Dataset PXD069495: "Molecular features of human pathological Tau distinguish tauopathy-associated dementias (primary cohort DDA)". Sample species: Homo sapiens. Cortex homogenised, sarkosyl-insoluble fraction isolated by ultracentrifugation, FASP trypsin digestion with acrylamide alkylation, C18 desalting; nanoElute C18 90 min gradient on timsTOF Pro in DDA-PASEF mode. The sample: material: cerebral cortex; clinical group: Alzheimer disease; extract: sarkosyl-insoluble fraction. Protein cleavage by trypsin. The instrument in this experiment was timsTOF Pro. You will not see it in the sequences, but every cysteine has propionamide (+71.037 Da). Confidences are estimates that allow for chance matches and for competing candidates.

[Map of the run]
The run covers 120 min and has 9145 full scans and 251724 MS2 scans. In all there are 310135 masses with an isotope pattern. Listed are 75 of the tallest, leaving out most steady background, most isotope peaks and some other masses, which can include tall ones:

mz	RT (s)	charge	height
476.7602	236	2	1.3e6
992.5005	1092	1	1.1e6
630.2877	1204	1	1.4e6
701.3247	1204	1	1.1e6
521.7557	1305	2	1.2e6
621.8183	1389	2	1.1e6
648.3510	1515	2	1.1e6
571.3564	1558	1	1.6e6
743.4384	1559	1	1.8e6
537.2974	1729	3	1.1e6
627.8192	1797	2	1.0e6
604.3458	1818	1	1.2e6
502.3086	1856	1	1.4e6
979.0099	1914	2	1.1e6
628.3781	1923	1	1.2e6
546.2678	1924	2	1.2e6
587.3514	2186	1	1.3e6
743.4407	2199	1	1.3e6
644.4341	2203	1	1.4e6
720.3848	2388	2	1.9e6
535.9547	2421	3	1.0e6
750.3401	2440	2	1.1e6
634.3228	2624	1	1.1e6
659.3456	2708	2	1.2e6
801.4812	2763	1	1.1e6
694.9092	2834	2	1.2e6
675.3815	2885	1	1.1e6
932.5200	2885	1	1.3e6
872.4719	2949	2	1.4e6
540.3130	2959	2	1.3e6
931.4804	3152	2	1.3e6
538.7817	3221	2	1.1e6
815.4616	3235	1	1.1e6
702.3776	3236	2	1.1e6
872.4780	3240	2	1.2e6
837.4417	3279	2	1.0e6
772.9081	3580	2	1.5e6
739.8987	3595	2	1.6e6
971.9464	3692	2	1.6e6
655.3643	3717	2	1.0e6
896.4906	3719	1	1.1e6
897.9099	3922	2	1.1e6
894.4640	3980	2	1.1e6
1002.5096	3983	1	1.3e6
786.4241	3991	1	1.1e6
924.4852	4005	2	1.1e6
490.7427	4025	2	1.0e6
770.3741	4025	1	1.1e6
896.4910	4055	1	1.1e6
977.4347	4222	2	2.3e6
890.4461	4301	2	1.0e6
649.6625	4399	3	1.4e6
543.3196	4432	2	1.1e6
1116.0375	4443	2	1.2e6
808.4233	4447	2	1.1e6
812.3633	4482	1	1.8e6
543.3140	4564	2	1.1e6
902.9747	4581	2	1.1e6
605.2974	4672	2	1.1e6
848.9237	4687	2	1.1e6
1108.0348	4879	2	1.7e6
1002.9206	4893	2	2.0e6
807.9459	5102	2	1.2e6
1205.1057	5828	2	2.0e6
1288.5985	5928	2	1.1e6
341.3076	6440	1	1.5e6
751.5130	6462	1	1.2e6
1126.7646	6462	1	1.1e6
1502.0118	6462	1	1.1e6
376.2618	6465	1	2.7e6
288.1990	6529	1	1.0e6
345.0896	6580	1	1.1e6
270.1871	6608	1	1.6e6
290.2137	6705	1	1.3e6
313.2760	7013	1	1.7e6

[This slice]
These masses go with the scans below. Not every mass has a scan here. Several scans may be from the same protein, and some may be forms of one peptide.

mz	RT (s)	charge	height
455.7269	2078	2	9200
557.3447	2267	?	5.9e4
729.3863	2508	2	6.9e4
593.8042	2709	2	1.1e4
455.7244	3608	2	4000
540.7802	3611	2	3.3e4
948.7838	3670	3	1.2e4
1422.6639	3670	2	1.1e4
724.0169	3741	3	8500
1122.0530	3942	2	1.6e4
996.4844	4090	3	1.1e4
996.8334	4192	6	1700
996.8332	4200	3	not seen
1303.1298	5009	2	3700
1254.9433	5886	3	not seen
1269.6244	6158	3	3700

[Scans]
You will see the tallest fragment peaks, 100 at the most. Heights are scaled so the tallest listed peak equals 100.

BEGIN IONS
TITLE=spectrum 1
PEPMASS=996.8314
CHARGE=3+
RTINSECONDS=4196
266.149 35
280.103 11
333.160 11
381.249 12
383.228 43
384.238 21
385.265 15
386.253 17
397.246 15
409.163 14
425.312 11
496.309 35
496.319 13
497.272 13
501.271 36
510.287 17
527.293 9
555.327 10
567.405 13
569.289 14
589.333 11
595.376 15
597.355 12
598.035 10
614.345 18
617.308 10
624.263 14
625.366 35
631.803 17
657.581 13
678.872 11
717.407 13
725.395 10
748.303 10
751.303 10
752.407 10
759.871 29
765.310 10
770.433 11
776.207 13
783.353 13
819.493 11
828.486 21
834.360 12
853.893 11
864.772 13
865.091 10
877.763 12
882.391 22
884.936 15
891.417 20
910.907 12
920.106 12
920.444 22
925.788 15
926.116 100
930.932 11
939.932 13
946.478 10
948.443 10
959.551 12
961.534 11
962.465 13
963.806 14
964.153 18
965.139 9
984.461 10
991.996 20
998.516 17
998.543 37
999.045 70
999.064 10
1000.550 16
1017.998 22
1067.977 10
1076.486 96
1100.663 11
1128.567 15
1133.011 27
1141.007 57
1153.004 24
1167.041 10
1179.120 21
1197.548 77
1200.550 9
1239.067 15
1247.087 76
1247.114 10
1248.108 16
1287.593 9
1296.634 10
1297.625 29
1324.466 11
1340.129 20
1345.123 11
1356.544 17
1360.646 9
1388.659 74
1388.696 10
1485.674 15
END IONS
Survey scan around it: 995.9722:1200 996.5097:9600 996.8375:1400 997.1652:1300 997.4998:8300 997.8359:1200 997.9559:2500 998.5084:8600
Best match: VIPSVVIEPASN(deam)HEEEGENEITIGAEPK
Confidence in the match: 70%
Runners-up: VIPSVVIEPASNHEEEGEN(deam)EITIGAEPK (prob. 10%)
Marked peaks (top candidate): 383.228 -> internal PSVV, 397.246 -> b4, 496.309 -> b5, 501.271 -> y5, 595.376 -> b6, 614.345 -> y6, 819.493 -> b8-H2O, 828.486 -> y8, 882.391 -> y16-H2O(2+), 891.417 -> y16(2+), 939.932 -> y17-H2O(2+), 963.806 -> y27(3+), 1067.977 -> y20-NH3(2+), 1076.486 -> y20(2+), 1141.007 -> y21(2+), 1197.548 -> y22(2+), 1247.087 -> y23(2+), 1287.593 -> y24-H2O(2+), 1296.634 -> y24(2+), 1340.129 -> y25(2+), 1388.659 -> y26(2+)

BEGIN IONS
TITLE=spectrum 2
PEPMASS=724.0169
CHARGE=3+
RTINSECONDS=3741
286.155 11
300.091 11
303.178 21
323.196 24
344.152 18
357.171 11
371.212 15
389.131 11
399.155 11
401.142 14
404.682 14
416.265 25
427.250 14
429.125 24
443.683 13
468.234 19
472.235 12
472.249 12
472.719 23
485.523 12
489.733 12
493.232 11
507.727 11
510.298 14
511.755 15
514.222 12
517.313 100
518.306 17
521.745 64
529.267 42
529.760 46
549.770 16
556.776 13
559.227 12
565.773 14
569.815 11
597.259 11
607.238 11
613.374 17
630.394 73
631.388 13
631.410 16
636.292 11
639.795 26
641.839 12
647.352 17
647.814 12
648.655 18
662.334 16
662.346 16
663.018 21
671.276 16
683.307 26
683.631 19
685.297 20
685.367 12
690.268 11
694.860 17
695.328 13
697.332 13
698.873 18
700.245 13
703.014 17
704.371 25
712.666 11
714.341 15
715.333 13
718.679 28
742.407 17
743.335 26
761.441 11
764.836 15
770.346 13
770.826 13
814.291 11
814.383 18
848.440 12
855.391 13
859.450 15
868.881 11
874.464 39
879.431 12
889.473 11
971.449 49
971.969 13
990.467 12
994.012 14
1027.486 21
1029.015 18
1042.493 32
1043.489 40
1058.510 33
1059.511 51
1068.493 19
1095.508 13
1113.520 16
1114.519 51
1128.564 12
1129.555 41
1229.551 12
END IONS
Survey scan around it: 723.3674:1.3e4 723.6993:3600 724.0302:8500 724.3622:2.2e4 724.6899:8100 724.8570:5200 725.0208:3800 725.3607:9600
Best match: VETLHDFEAANS(-h2o)DELTLQR
Confidence in the match: 85%
Marked peaks: 286.155 -> y2-NH3, 303.178 -> y2, 371.212 -> y6-H2O(2+), 416.265 -> y3, 472.249 -> y8(2+), 517.313 -> y4, 521.745 -> b9(2+), 529.267 -> y9(2+), 613.374 -> y5-NH3, 630.394 -> y5, 639.795 -> b12-H2O(2+), 695.328 -> b6, 742.407 -> y6-NH3, 770.826 -> b14(2+), 855.391 -> y15-H2O(2+), 868.881 -> b16-H2O(2+), 874.464 -> y7, 971.449 -> b8, 1027.486 -> y18-NH3(2+), 1042.493 -> b9, 1043.489 -> b9 M+1, 1095.508 -> b10-H2O, 1113.520 -> b10, 1128.564 -> y10

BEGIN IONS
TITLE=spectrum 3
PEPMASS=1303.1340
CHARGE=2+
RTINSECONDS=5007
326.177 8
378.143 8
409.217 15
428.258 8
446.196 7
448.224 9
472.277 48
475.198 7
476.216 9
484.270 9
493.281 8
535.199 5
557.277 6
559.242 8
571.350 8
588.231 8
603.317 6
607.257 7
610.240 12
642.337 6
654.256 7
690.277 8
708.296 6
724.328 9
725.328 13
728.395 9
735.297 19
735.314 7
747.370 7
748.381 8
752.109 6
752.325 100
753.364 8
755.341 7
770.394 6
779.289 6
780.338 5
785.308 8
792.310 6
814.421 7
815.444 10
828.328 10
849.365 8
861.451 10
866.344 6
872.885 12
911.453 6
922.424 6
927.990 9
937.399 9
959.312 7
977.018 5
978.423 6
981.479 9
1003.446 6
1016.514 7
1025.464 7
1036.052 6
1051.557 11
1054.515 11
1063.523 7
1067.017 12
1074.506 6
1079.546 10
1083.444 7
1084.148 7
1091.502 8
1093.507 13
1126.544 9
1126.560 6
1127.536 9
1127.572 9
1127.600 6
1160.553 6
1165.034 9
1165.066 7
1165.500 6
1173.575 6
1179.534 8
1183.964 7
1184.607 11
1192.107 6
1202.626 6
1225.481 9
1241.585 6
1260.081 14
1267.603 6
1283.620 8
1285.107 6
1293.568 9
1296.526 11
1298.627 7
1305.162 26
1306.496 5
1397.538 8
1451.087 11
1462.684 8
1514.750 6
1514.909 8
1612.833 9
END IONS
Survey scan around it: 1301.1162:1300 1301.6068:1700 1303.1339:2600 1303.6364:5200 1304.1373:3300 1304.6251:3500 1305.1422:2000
Best match: FEDNFVPEISVTTPSQNEVPEVK
Confidence in the match: 75%
Marked peaks: 472.277 -> y4, 476.216 -> internal DNFV, 571.350 -> y5, 724.328 -> a6, 735.297 -> b6-NH3, 752.325 -> b6, 814.421 -> y7, 849.365 -> b7, 977.018 -> y18(2+), 978.423 -> b8, 1091.502 -> b9, 1126.560 -> y10, 1165.066 -> y21(2+), 1462.684 -> b13-NH3, 1514.750 -> y14

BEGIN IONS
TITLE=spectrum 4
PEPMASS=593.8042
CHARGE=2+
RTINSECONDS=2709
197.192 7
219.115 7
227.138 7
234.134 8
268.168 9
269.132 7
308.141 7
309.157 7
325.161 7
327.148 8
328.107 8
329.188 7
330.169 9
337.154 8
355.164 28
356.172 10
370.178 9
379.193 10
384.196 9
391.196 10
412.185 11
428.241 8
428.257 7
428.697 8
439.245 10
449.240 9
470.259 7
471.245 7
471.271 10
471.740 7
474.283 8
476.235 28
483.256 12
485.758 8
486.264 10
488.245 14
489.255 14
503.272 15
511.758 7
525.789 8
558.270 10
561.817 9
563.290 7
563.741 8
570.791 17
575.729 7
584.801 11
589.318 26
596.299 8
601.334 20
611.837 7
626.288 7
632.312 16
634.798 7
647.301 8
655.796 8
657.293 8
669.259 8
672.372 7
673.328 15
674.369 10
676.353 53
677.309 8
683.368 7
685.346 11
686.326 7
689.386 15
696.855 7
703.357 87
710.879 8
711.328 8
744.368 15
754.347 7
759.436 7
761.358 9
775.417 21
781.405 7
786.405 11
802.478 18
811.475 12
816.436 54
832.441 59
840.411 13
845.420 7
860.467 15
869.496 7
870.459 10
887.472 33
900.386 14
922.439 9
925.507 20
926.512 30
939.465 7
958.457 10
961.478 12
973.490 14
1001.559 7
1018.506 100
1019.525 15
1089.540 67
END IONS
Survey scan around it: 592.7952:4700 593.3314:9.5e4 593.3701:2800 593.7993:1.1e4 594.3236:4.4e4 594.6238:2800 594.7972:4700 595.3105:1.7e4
Best match: PAGEGVSLEEAK
Confidence in the match: 99%
Marked peaks: 329.188 -> y3-H2O, 330.169 -> y3-NH3, 337.154 -> b4-H2O, 355.164 -> b4, 412.185 -> b5, 476.235 -> y4, 584.801 -> prec-H2O(2+), 589.318 -> y5, 676.353 -> y6, 775.417 -> y7, 832.441 -> y8, 840.411 -> b9, 961.478 -> y9, 1018.506 -> y10, 1089.540 -> y11

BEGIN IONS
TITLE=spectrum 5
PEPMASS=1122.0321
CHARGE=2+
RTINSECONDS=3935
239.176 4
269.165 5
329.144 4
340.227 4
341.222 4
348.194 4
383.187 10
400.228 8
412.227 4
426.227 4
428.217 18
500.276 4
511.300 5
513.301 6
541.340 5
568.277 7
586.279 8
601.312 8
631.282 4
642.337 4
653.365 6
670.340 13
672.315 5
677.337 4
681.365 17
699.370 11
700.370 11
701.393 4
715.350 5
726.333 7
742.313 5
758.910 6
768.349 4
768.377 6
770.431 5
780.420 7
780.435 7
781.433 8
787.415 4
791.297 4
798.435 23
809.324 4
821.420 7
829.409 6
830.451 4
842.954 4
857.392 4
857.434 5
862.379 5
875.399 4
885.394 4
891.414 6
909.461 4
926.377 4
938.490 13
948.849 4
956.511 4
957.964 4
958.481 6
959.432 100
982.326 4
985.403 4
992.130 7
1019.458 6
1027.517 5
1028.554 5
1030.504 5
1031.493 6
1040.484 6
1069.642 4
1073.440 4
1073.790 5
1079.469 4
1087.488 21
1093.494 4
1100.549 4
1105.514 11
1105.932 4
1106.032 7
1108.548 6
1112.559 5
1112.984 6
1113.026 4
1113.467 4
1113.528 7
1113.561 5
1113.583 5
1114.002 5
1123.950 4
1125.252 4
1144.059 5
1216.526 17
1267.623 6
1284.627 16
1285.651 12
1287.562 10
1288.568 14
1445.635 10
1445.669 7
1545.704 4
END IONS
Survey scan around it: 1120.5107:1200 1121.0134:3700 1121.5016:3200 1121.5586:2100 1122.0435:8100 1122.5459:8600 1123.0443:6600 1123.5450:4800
Best match: ADAAVGTLVSAAEGAPGEEAEAEK
Confidence in the match: 90%
Marked peaks: 329.144 -> b4, 428.217 -> b5, 568.277 -> b7-H2O, 586.279 -> b7, 681.365 -> b8-H2O, 699.370 -> b8, 780.420 -> b9-H2O, 798.435 -> b9, 829.409 -> y17(2+), 862.379 -> y8, 938.490 -> b11-H2O, 956.511 -> b11, 957.964 -> y20(2+), 959.432 -> y9, 1087.488 -> y11, 1113.026 -> prec-H2O(2+), 1113.528 -> prec-NH3(2+), 1216.526 -> y12, 1284.627 -> b15, 1287.562 -> y13, 1288.568 -> y13 M+1, 1445.635 -> y15

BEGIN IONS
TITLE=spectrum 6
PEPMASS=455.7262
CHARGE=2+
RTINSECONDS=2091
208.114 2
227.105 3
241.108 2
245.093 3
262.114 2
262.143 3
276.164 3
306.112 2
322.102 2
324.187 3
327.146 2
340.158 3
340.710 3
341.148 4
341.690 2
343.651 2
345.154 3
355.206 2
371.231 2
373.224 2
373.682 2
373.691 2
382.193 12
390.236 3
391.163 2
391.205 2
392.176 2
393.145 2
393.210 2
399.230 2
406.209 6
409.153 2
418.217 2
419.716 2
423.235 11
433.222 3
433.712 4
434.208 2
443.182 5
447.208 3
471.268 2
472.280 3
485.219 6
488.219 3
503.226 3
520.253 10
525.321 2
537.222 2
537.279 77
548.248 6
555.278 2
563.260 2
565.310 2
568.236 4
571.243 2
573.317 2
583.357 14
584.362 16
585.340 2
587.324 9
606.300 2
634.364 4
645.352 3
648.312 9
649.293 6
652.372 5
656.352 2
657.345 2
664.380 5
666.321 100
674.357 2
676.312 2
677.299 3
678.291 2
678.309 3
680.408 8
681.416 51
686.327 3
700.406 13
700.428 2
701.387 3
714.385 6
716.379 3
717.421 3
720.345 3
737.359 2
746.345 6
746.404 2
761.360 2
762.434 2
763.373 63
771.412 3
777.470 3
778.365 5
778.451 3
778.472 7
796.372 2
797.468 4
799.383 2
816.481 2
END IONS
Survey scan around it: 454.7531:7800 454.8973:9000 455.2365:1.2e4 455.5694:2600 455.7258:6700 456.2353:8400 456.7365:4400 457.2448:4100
Best match: FPENFTR
Confidence in the match: 99%
Marked peaks: 227.105 -> internal PE, 276.164 -> y2, 341.148 -> internal PEN, 373.682 -> y6-NH3(2+), 382.193 -> y6(2+), 391.163 -> internal ENF, 406.209 -> y3-NH3, 423.235 -> y3, 447.208 -> prec-NH3(2+), 488.219 -> b4, 520.253 -> y4-NH3, 537.279 -> y4, 648.312 -> y5-H2O, 649.293 -> y5-NH3, 666.321 -> y5, 746.345 -> y6-NH3, 763.373 -> y6

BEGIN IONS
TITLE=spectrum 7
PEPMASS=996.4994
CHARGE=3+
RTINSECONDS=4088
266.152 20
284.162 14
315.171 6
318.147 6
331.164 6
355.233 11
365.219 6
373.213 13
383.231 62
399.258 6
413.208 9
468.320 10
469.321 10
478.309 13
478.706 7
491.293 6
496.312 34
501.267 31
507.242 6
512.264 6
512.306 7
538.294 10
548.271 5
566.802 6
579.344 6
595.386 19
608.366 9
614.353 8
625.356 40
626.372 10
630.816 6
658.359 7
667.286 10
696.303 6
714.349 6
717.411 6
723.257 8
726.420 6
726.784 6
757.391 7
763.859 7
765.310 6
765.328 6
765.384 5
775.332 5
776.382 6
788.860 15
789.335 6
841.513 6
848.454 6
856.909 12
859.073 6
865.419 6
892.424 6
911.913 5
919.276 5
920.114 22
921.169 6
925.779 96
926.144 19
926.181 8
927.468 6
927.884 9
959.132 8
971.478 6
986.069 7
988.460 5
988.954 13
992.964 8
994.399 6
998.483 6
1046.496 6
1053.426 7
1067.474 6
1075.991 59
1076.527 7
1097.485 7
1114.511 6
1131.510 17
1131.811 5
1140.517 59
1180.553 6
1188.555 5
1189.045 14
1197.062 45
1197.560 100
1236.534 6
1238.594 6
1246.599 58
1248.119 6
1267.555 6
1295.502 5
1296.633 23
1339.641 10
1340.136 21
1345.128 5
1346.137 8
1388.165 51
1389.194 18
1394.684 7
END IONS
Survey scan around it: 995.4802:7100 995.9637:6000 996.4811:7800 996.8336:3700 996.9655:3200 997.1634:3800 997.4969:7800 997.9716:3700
Best match: VIPSVVIEPASNHEEEGENEITIGAEPK
Confidence in the match: 90%
Marked peaks: 266.152 -> internal PSV-H2O, 284.162 -> internal PSV, 373.213 -> y3, 383.231 -> internal PSVV, 399.258 -> internal SVVI, 468.320 -> a5, 478.309 -> b5-H2O, 496.312 -> b5, 501.267 -> y5, 595.386 -> b6, 614.353 -> y6, 625.356 -> internal PSVVIE, 925.779 -> y26(3+), 1067.474 -> y20-NH3(2+), 1075.991 -> y20(2+), 1131.510 -> y21-H2O(2+), 1140.517 -> y21(2+), 1188.555 -> y22-NH3(2+), 1197.062 -> y22(2+), 1197.560 -> y22(2+) M+1, 1246.599 -> y23(2+), 1339.641 -> y25(2+), 1340.136 -> y25(2+) M+1, 1388.165 -> y26(2+)

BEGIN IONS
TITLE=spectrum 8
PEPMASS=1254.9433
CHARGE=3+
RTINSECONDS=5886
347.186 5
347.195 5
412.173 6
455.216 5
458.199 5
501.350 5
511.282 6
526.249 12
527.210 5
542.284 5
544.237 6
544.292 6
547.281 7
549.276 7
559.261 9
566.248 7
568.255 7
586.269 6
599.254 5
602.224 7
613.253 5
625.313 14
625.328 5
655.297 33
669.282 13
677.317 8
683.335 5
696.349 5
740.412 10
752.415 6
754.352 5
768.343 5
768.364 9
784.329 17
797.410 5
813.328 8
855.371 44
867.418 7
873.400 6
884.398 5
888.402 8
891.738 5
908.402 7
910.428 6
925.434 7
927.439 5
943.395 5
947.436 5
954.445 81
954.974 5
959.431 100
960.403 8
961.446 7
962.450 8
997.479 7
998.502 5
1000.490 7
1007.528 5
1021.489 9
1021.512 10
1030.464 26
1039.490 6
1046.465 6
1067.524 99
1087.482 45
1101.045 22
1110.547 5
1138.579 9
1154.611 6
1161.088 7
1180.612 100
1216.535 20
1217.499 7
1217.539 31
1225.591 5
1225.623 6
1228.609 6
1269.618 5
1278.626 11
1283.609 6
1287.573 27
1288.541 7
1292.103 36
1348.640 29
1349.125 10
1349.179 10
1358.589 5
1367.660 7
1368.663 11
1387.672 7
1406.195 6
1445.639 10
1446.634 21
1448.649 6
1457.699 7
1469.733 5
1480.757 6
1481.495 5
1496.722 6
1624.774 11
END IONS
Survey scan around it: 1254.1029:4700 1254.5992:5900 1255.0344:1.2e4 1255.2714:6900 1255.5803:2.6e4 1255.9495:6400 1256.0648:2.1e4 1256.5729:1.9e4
Against scan 5, the neutral mass is about 1519.76 Da heavier. Shared peaks include scan 5's y9, y11, y12, y13 and y15.
Best match: AEEPVEEAVIIPGADADAAVGTLVSAAEGAPGEEAEAEK
Confidence in the match: 90%
Marked peaks: 347.195 -> y3, 455.216 -> internal EEPV, 526.249 -> b5, 527.210 -> internal PGADAD, 547.281 -> y5, 655.297 -> b6, 784.329 -> b7, 855.371 -> b8, 954.445 -> b9, 959.431 -> y9, 1030.464 -> y10, 1067.524 -> b10, 1087.482 -> y11, 1180.612 -> b11, 1216.535 -> y12, 1283.609 -> y28-NH3(2+), 1287.573 -> y13, 1292.103 -> y28(2+), 1348.640 -> y29(2+), 1358.589 -> y14, 1445.639 -> y15

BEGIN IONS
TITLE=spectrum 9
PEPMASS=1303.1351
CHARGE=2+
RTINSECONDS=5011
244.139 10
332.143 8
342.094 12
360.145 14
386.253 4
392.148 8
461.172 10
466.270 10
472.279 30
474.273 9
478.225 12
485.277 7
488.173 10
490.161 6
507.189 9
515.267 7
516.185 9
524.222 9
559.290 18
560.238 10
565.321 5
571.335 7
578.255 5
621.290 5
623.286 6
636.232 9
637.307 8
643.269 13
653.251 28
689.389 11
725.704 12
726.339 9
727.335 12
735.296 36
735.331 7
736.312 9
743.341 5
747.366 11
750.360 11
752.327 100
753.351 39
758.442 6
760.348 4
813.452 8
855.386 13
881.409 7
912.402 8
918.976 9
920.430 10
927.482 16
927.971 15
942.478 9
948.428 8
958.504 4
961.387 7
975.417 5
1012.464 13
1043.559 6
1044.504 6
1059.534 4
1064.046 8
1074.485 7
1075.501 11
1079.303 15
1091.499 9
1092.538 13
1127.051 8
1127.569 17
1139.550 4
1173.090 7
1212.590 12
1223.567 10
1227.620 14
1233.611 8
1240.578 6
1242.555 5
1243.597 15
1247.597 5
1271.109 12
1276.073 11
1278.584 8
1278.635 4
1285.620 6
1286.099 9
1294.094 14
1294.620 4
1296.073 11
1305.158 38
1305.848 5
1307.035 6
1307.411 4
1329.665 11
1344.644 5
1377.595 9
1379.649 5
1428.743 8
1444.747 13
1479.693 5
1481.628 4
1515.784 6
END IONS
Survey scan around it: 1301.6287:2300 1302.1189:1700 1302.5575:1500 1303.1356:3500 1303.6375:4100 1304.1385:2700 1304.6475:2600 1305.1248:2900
Best match: FEDNFVPEISVTTPSQNEVPEVK
Confidence in the match: 85%
Marked peaks: 392.148 -> b3, 472.279 -> y4, 488.173 -> b4-H2O, 571.335 -> y5, 636.232 -> b5-NH3, 653.251 -> b5, 735.296 -> b6-NH3, 752.327 -> b6, 918.976 -> y17-NH3(2+), 927.482 -> y17(2+), 942.478 -> y8, 961.387 -> b8-NH3, 1074.485 -> b9-NH3, 1091.499 -> b9, 1227.620 -> y11, 1294.620 -> prec-NH3(2+), 1479.693 -> b13

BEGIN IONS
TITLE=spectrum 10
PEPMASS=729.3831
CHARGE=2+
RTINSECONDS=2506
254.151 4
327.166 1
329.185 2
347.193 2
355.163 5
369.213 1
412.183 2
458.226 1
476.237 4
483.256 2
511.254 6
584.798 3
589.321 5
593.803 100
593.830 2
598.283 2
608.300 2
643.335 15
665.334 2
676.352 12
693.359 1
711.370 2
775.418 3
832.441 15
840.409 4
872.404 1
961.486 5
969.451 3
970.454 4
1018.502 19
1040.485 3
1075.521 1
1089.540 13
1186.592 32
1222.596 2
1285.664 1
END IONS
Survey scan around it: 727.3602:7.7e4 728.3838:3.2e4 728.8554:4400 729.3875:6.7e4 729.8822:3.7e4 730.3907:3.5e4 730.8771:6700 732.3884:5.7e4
Against scan 4, the neutral mass is about 271.16 Da heavier. Shared peaks include scan 4's y4, y5, y6, y7, y8, y9, y10 and y11.
Best match: ATVPAGEGVSLEEAK
Confidence in the match: 99%
Marked peaks: 254.151 -> b3-H2O, 329.185 -> y3-H2O, 347.193 -> y3, 355.163 -> internal PAGE, 369.213 -> b4, 412.183 -> internal PAGEG, 458.226 -> y4-H2O, 476.237 -> y4, 511.254 -> internal PAGEGV, 584.798 -> y12-H2O(2+), 589.321 -> y5, 593.803 -> y12(2+), 608.300 -> b7-H2O, 643.335 -> y13(2+), 665.334 -> b8-H2O, 676.352 -> y6, 775.418 -> y7, 832.441 -> y8, 961.486 -> y9, 1018.502 -> y10, 1089.540 -> y11, 1186.592 -> y12, 1222.596 -> b13-H2O, 1285.664 -> y13

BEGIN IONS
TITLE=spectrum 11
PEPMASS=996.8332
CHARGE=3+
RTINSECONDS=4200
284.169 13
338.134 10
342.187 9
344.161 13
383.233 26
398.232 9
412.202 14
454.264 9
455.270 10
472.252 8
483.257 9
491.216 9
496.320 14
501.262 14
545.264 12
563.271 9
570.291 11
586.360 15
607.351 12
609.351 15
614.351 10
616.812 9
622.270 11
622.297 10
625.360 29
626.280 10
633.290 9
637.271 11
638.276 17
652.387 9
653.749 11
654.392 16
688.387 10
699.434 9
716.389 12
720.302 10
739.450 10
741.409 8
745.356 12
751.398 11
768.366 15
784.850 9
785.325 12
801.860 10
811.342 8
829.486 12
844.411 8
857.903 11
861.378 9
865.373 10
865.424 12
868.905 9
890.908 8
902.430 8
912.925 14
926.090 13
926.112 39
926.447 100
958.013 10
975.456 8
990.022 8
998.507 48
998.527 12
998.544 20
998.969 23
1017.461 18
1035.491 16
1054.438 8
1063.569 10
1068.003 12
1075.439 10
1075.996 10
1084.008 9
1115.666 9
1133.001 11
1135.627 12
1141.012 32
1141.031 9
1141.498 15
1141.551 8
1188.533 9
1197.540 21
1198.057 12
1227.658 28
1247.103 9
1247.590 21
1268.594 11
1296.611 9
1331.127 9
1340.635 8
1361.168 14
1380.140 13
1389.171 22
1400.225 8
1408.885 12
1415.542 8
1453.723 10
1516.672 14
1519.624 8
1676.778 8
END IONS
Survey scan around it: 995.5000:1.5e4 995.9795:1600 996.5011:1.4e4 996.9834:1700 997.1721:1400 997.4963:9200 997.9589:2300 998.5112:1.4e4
Best match: VIPSVVIEPASNHEEEGEN(deam)EITIGAEPK
Confidence in the match: 45%
Runners-up: VIPSVVIEPASN(deam)HEEEGENEITIGAEPK (prob. 15%)
Marked peaks (top candidate): 483.257 -> y5-H2O, 496.320 -> b5, 501.262 -> y5, 614.351 -> y6, 926.112 -> y26(3+), 926.447 -> y26(3+) M+1, 1141.012 -> y21(2+), 1188.533 -> y22-H2O(2+), 1197.540 -> y22(2+), 1247.103 -> y23(2+), 1296.611 -> y24(2+), 1331.127 -> y25-H2O(2+), 1380.140 -> y26-NH3(2+), 1516.672 -> y14

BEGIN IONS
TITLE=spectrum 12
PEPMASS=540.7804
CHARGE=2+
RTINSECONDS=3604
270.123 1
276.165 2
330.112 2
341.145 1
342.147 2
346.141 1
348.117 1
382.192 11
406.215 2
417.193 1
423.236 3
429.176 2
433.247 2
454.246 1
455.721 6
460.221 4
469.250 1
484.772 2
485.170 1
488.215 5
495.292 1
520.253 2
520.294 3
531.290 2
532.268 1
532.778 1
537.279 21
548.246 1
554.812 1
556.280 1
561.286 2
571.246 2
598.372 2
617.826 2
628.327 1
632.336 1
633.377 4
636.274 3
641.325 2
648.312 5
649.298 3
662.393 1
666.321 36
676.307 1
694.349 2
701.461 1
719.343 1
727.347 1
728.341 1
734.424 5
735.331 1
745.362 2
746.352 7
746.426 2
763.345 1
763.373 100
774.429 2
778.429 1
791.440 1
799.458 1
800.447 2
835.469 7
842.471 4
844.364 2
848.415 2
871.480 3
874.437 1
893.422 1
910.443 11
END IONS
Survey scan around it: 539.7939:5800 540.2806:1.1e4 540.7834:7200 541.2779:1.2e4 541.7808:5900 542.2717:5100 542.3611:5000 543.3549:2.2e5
Against scan 6, the neutral mass is about 170.11 Da heavier. Recurring here: that scan's y2, y3, y4, y5, y6 and y6(2+).
Best match: GLFPENFTR
Confidence in the match: 99%
Marked peaks: 276.165 -> y2, 341.145 -> internal PEN, 382.192 -> y6(2+), 423.236 -> y3, 455.721 -> y7(2+), 488.215 -> internal FPEN, 520.253 -> y4-NH3, 532.268 -> prec-NH3(2+), 537.279 -> y4, 648.312 -> y5-H2O, 649.298 -> y5-NH3, 666.321 -> y5, 745.362 -> y6-H2O, 746.352 -> y6-NH3, 763.373 -> y6, 893.422 -> y7-NH3, 910.443 -> y7

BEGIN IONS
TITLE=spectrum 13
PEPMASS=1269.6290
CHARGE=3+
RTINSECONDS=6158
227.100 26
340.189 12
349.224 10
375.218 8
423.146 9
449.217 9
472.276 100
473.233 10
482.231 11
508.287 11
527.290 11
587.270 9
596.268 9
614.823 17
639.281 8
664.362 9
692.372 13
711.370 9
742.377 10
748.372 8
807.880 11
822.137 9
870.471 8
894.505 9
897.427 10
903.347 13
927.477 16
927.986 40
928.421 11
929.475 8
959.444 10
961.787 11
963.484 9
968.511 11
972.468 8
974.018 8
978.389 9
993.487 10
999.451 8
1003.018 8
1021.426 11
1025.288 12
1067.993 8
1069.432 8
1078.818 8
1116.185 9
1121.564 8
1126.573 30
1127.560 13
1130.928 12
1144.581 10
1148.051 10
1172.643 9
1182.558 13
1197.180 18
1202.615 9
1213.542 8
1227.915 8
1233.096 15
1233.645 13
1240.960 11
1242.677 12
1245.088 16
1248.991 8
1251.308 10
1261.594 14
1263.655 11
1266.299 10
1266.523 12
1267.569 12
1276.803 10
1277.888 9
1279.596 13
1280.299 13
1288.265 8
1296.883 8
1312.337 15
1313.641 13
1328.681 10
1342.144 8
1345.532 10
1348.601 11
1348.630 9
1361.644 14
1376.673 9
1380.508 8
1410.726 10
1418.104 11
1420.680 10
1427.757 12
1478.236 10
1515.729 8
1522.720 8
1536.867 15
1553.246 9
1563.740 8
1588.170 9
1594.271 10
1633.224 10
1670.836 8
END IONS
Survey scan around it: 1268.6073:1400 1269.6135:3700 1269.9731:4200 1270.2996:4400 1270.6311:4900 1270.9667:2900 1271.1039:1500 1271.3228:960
Best match: ELQQENIISFFEDNFVPEISVTTPSQNEVPEVK
Confidence in the match: 90%
Marked peaks: 375.218 -> y3, 472.276 -> y4, 482.231 -> b4-NH3, 927.477 -> y17(2+), 968.511 -> b8, 1126.573 -> y10, 1202.615 -> b10, 1328.681 -> y12, 1376.673 -> y24(2+), 1410.726 -> y13-NH3, 1427.757 -> y13

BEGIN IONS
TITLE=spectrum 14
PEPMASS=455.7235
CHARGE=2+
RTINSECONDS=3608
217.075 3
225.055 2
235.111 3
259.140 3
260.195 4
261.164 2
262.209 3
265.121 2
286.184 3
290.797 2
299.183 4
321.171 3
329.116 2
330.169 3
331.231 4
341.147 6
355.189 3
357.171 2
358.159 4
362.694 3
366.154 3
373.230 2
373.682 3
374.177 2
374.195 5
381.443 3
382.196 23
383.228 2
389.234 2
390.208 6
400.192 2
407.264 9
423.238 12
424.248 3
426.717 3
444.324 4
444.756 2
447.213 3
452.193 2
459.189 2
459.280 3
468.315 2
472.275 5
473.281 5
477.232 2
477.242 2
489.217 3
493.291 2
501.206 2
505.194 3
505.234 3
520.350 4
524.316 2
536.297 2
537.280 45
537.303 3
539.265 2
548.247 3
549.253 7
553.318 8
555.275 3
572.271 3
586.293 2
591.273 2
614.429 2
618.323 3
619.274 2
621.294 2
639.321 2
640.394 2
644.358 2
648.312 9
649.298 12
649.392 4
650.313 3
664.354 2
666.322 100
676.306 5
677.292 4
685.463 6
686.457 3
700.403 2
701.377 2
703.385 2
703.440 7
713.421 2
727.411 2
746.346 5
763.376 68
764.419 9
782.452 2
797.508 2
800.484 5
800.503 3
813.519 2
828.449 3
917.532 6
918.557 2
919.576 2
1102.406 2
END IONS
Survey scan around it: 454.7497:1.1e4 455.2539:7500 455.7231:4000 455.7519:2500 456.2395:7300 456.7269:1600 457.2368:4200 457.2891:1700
The same precursor as scan 6, but 25 min later. Shared peaks include that scan's y3, y4, y5, y6 and y6(2+).
Best match: FPENFTR
Confidence in the match: 95%
Marked peaks: 259.140 -> y2-NH3, 341.147 -> internal PEN, 373.682 -> y6-NH3(2+), 374.177 -> b3, 382.196 -> y6(2+), 423.238 -> y3, 447.213 -> prec-NH3(2+), 537.280 -> y4, 648.312 -> y5-H2O, 649.298 -> y5-NH3, 666.322 -> y5, 746.346 -> y6-NH3, 763.376 -> y6

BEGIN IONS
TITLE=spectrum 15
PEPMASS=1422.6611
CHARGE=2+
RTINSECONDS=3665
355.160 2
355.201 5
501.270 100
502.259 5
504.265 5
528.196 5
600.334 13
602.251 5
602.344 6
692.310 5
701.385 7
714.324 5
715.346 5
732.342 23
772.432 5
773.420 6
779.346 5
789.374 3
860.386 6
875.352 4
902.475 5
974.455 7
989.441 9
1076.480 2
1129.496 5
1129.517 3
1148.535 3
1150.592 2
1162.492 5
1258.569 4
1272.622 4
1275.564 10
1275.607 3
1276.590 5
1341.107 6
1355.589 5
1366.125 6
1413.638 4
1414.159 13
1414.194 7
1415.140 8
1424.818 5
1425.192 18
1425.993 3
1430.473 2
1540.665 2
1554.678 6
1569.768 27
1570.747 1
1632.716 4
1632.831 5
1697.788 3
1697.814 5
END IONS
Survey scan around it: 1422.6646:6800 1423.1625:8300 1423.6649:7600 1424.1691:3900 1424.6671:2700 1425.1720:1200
Best match: IGTETTEGAESAQPEAEELEATVPQEK
Confidence in the match: 99%
Marked peaks: 355.160 -> internal QPE, 501.270 -> y4, 502.259 -> b5, 600.334 -> y5, 701.385 -> y6, 714.324 -> b7-H2O, 732.342 -> b7, 772.432 -> y7, 789.374 -> b8, 860.386 -> b9, 989.441 -> b10, 1076.480 -> b11, 1129.496 -> b12-H2O, 1272.622 -> y11, 1275.564 -> b13, 1355.589 -> b14-NH3, 1366.125 -> y26(2+), 1413.638 -> prec-H2O(2+), 1414.159 -> prec-NH3(2+), 1554.678 -> b16-H2O, 1569.768 -> y14, 1697.814 -> y15

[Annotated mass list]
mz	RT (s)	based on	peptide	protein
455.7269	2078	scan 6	FPENFTR	AMPH
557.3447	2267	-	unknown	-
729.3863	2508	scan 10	ATVPAGEGVSLEEAK	AMPH
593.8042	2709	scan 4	PAGEGVSLEEAK	AMPH
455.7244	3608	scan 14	FPENFTR	AMPH
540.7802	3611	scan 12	GLFPENFTR	AMPH
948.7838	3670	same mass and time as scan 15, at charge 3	IGTETTEGAESAQPEAEELEATVPQEK	AMPH
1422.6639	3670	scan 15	IGTETTEGAESAQPEAEELEATVPQEK	AMPH
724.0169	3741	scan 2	VETLHDFEAANS(-h2o)DELTLQR	AMPH
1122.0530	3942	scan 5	ADAAVGTLVSAAEGAPGEEAEAEK	AMPH
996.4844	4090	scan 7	VIPSVVIEPASNHEEEGENEITIGAEPK	AMPH
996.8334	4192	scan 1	VIPSVVIEPASN(deam)HEEEGENEITIGAEPK (uncertain)	AMPH, if the peptide is right
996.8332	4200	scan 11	VIPSVVIEPASNHEEEGEN(deam)EITIGAEPK (only a guess)	AMPH, if the peptide is right
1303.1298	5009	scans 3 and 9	FEDNFVPEISVTTPSQNEVPEVK	AMPH
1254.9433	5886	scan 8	AEEPVEEAVIIPGADADAAVGTLVSAAEGAPGEEAEAEK	AMPH
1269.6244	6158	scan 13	ELQQENIISFFEDNFVPEISVTTPSQNEVPEVK	AMPH

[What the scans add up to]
- Scans 2, 4, 5, 6, 7, 8, 9, 10, 12, 13, 14 and 15: 11 peptides of Amphiphysin (AMPH, P49418). These scans cover residues 314-346, 458-566, 627-645 and 684-692 of its 695 residues. Scans 1, 3 and 11 may belong here too.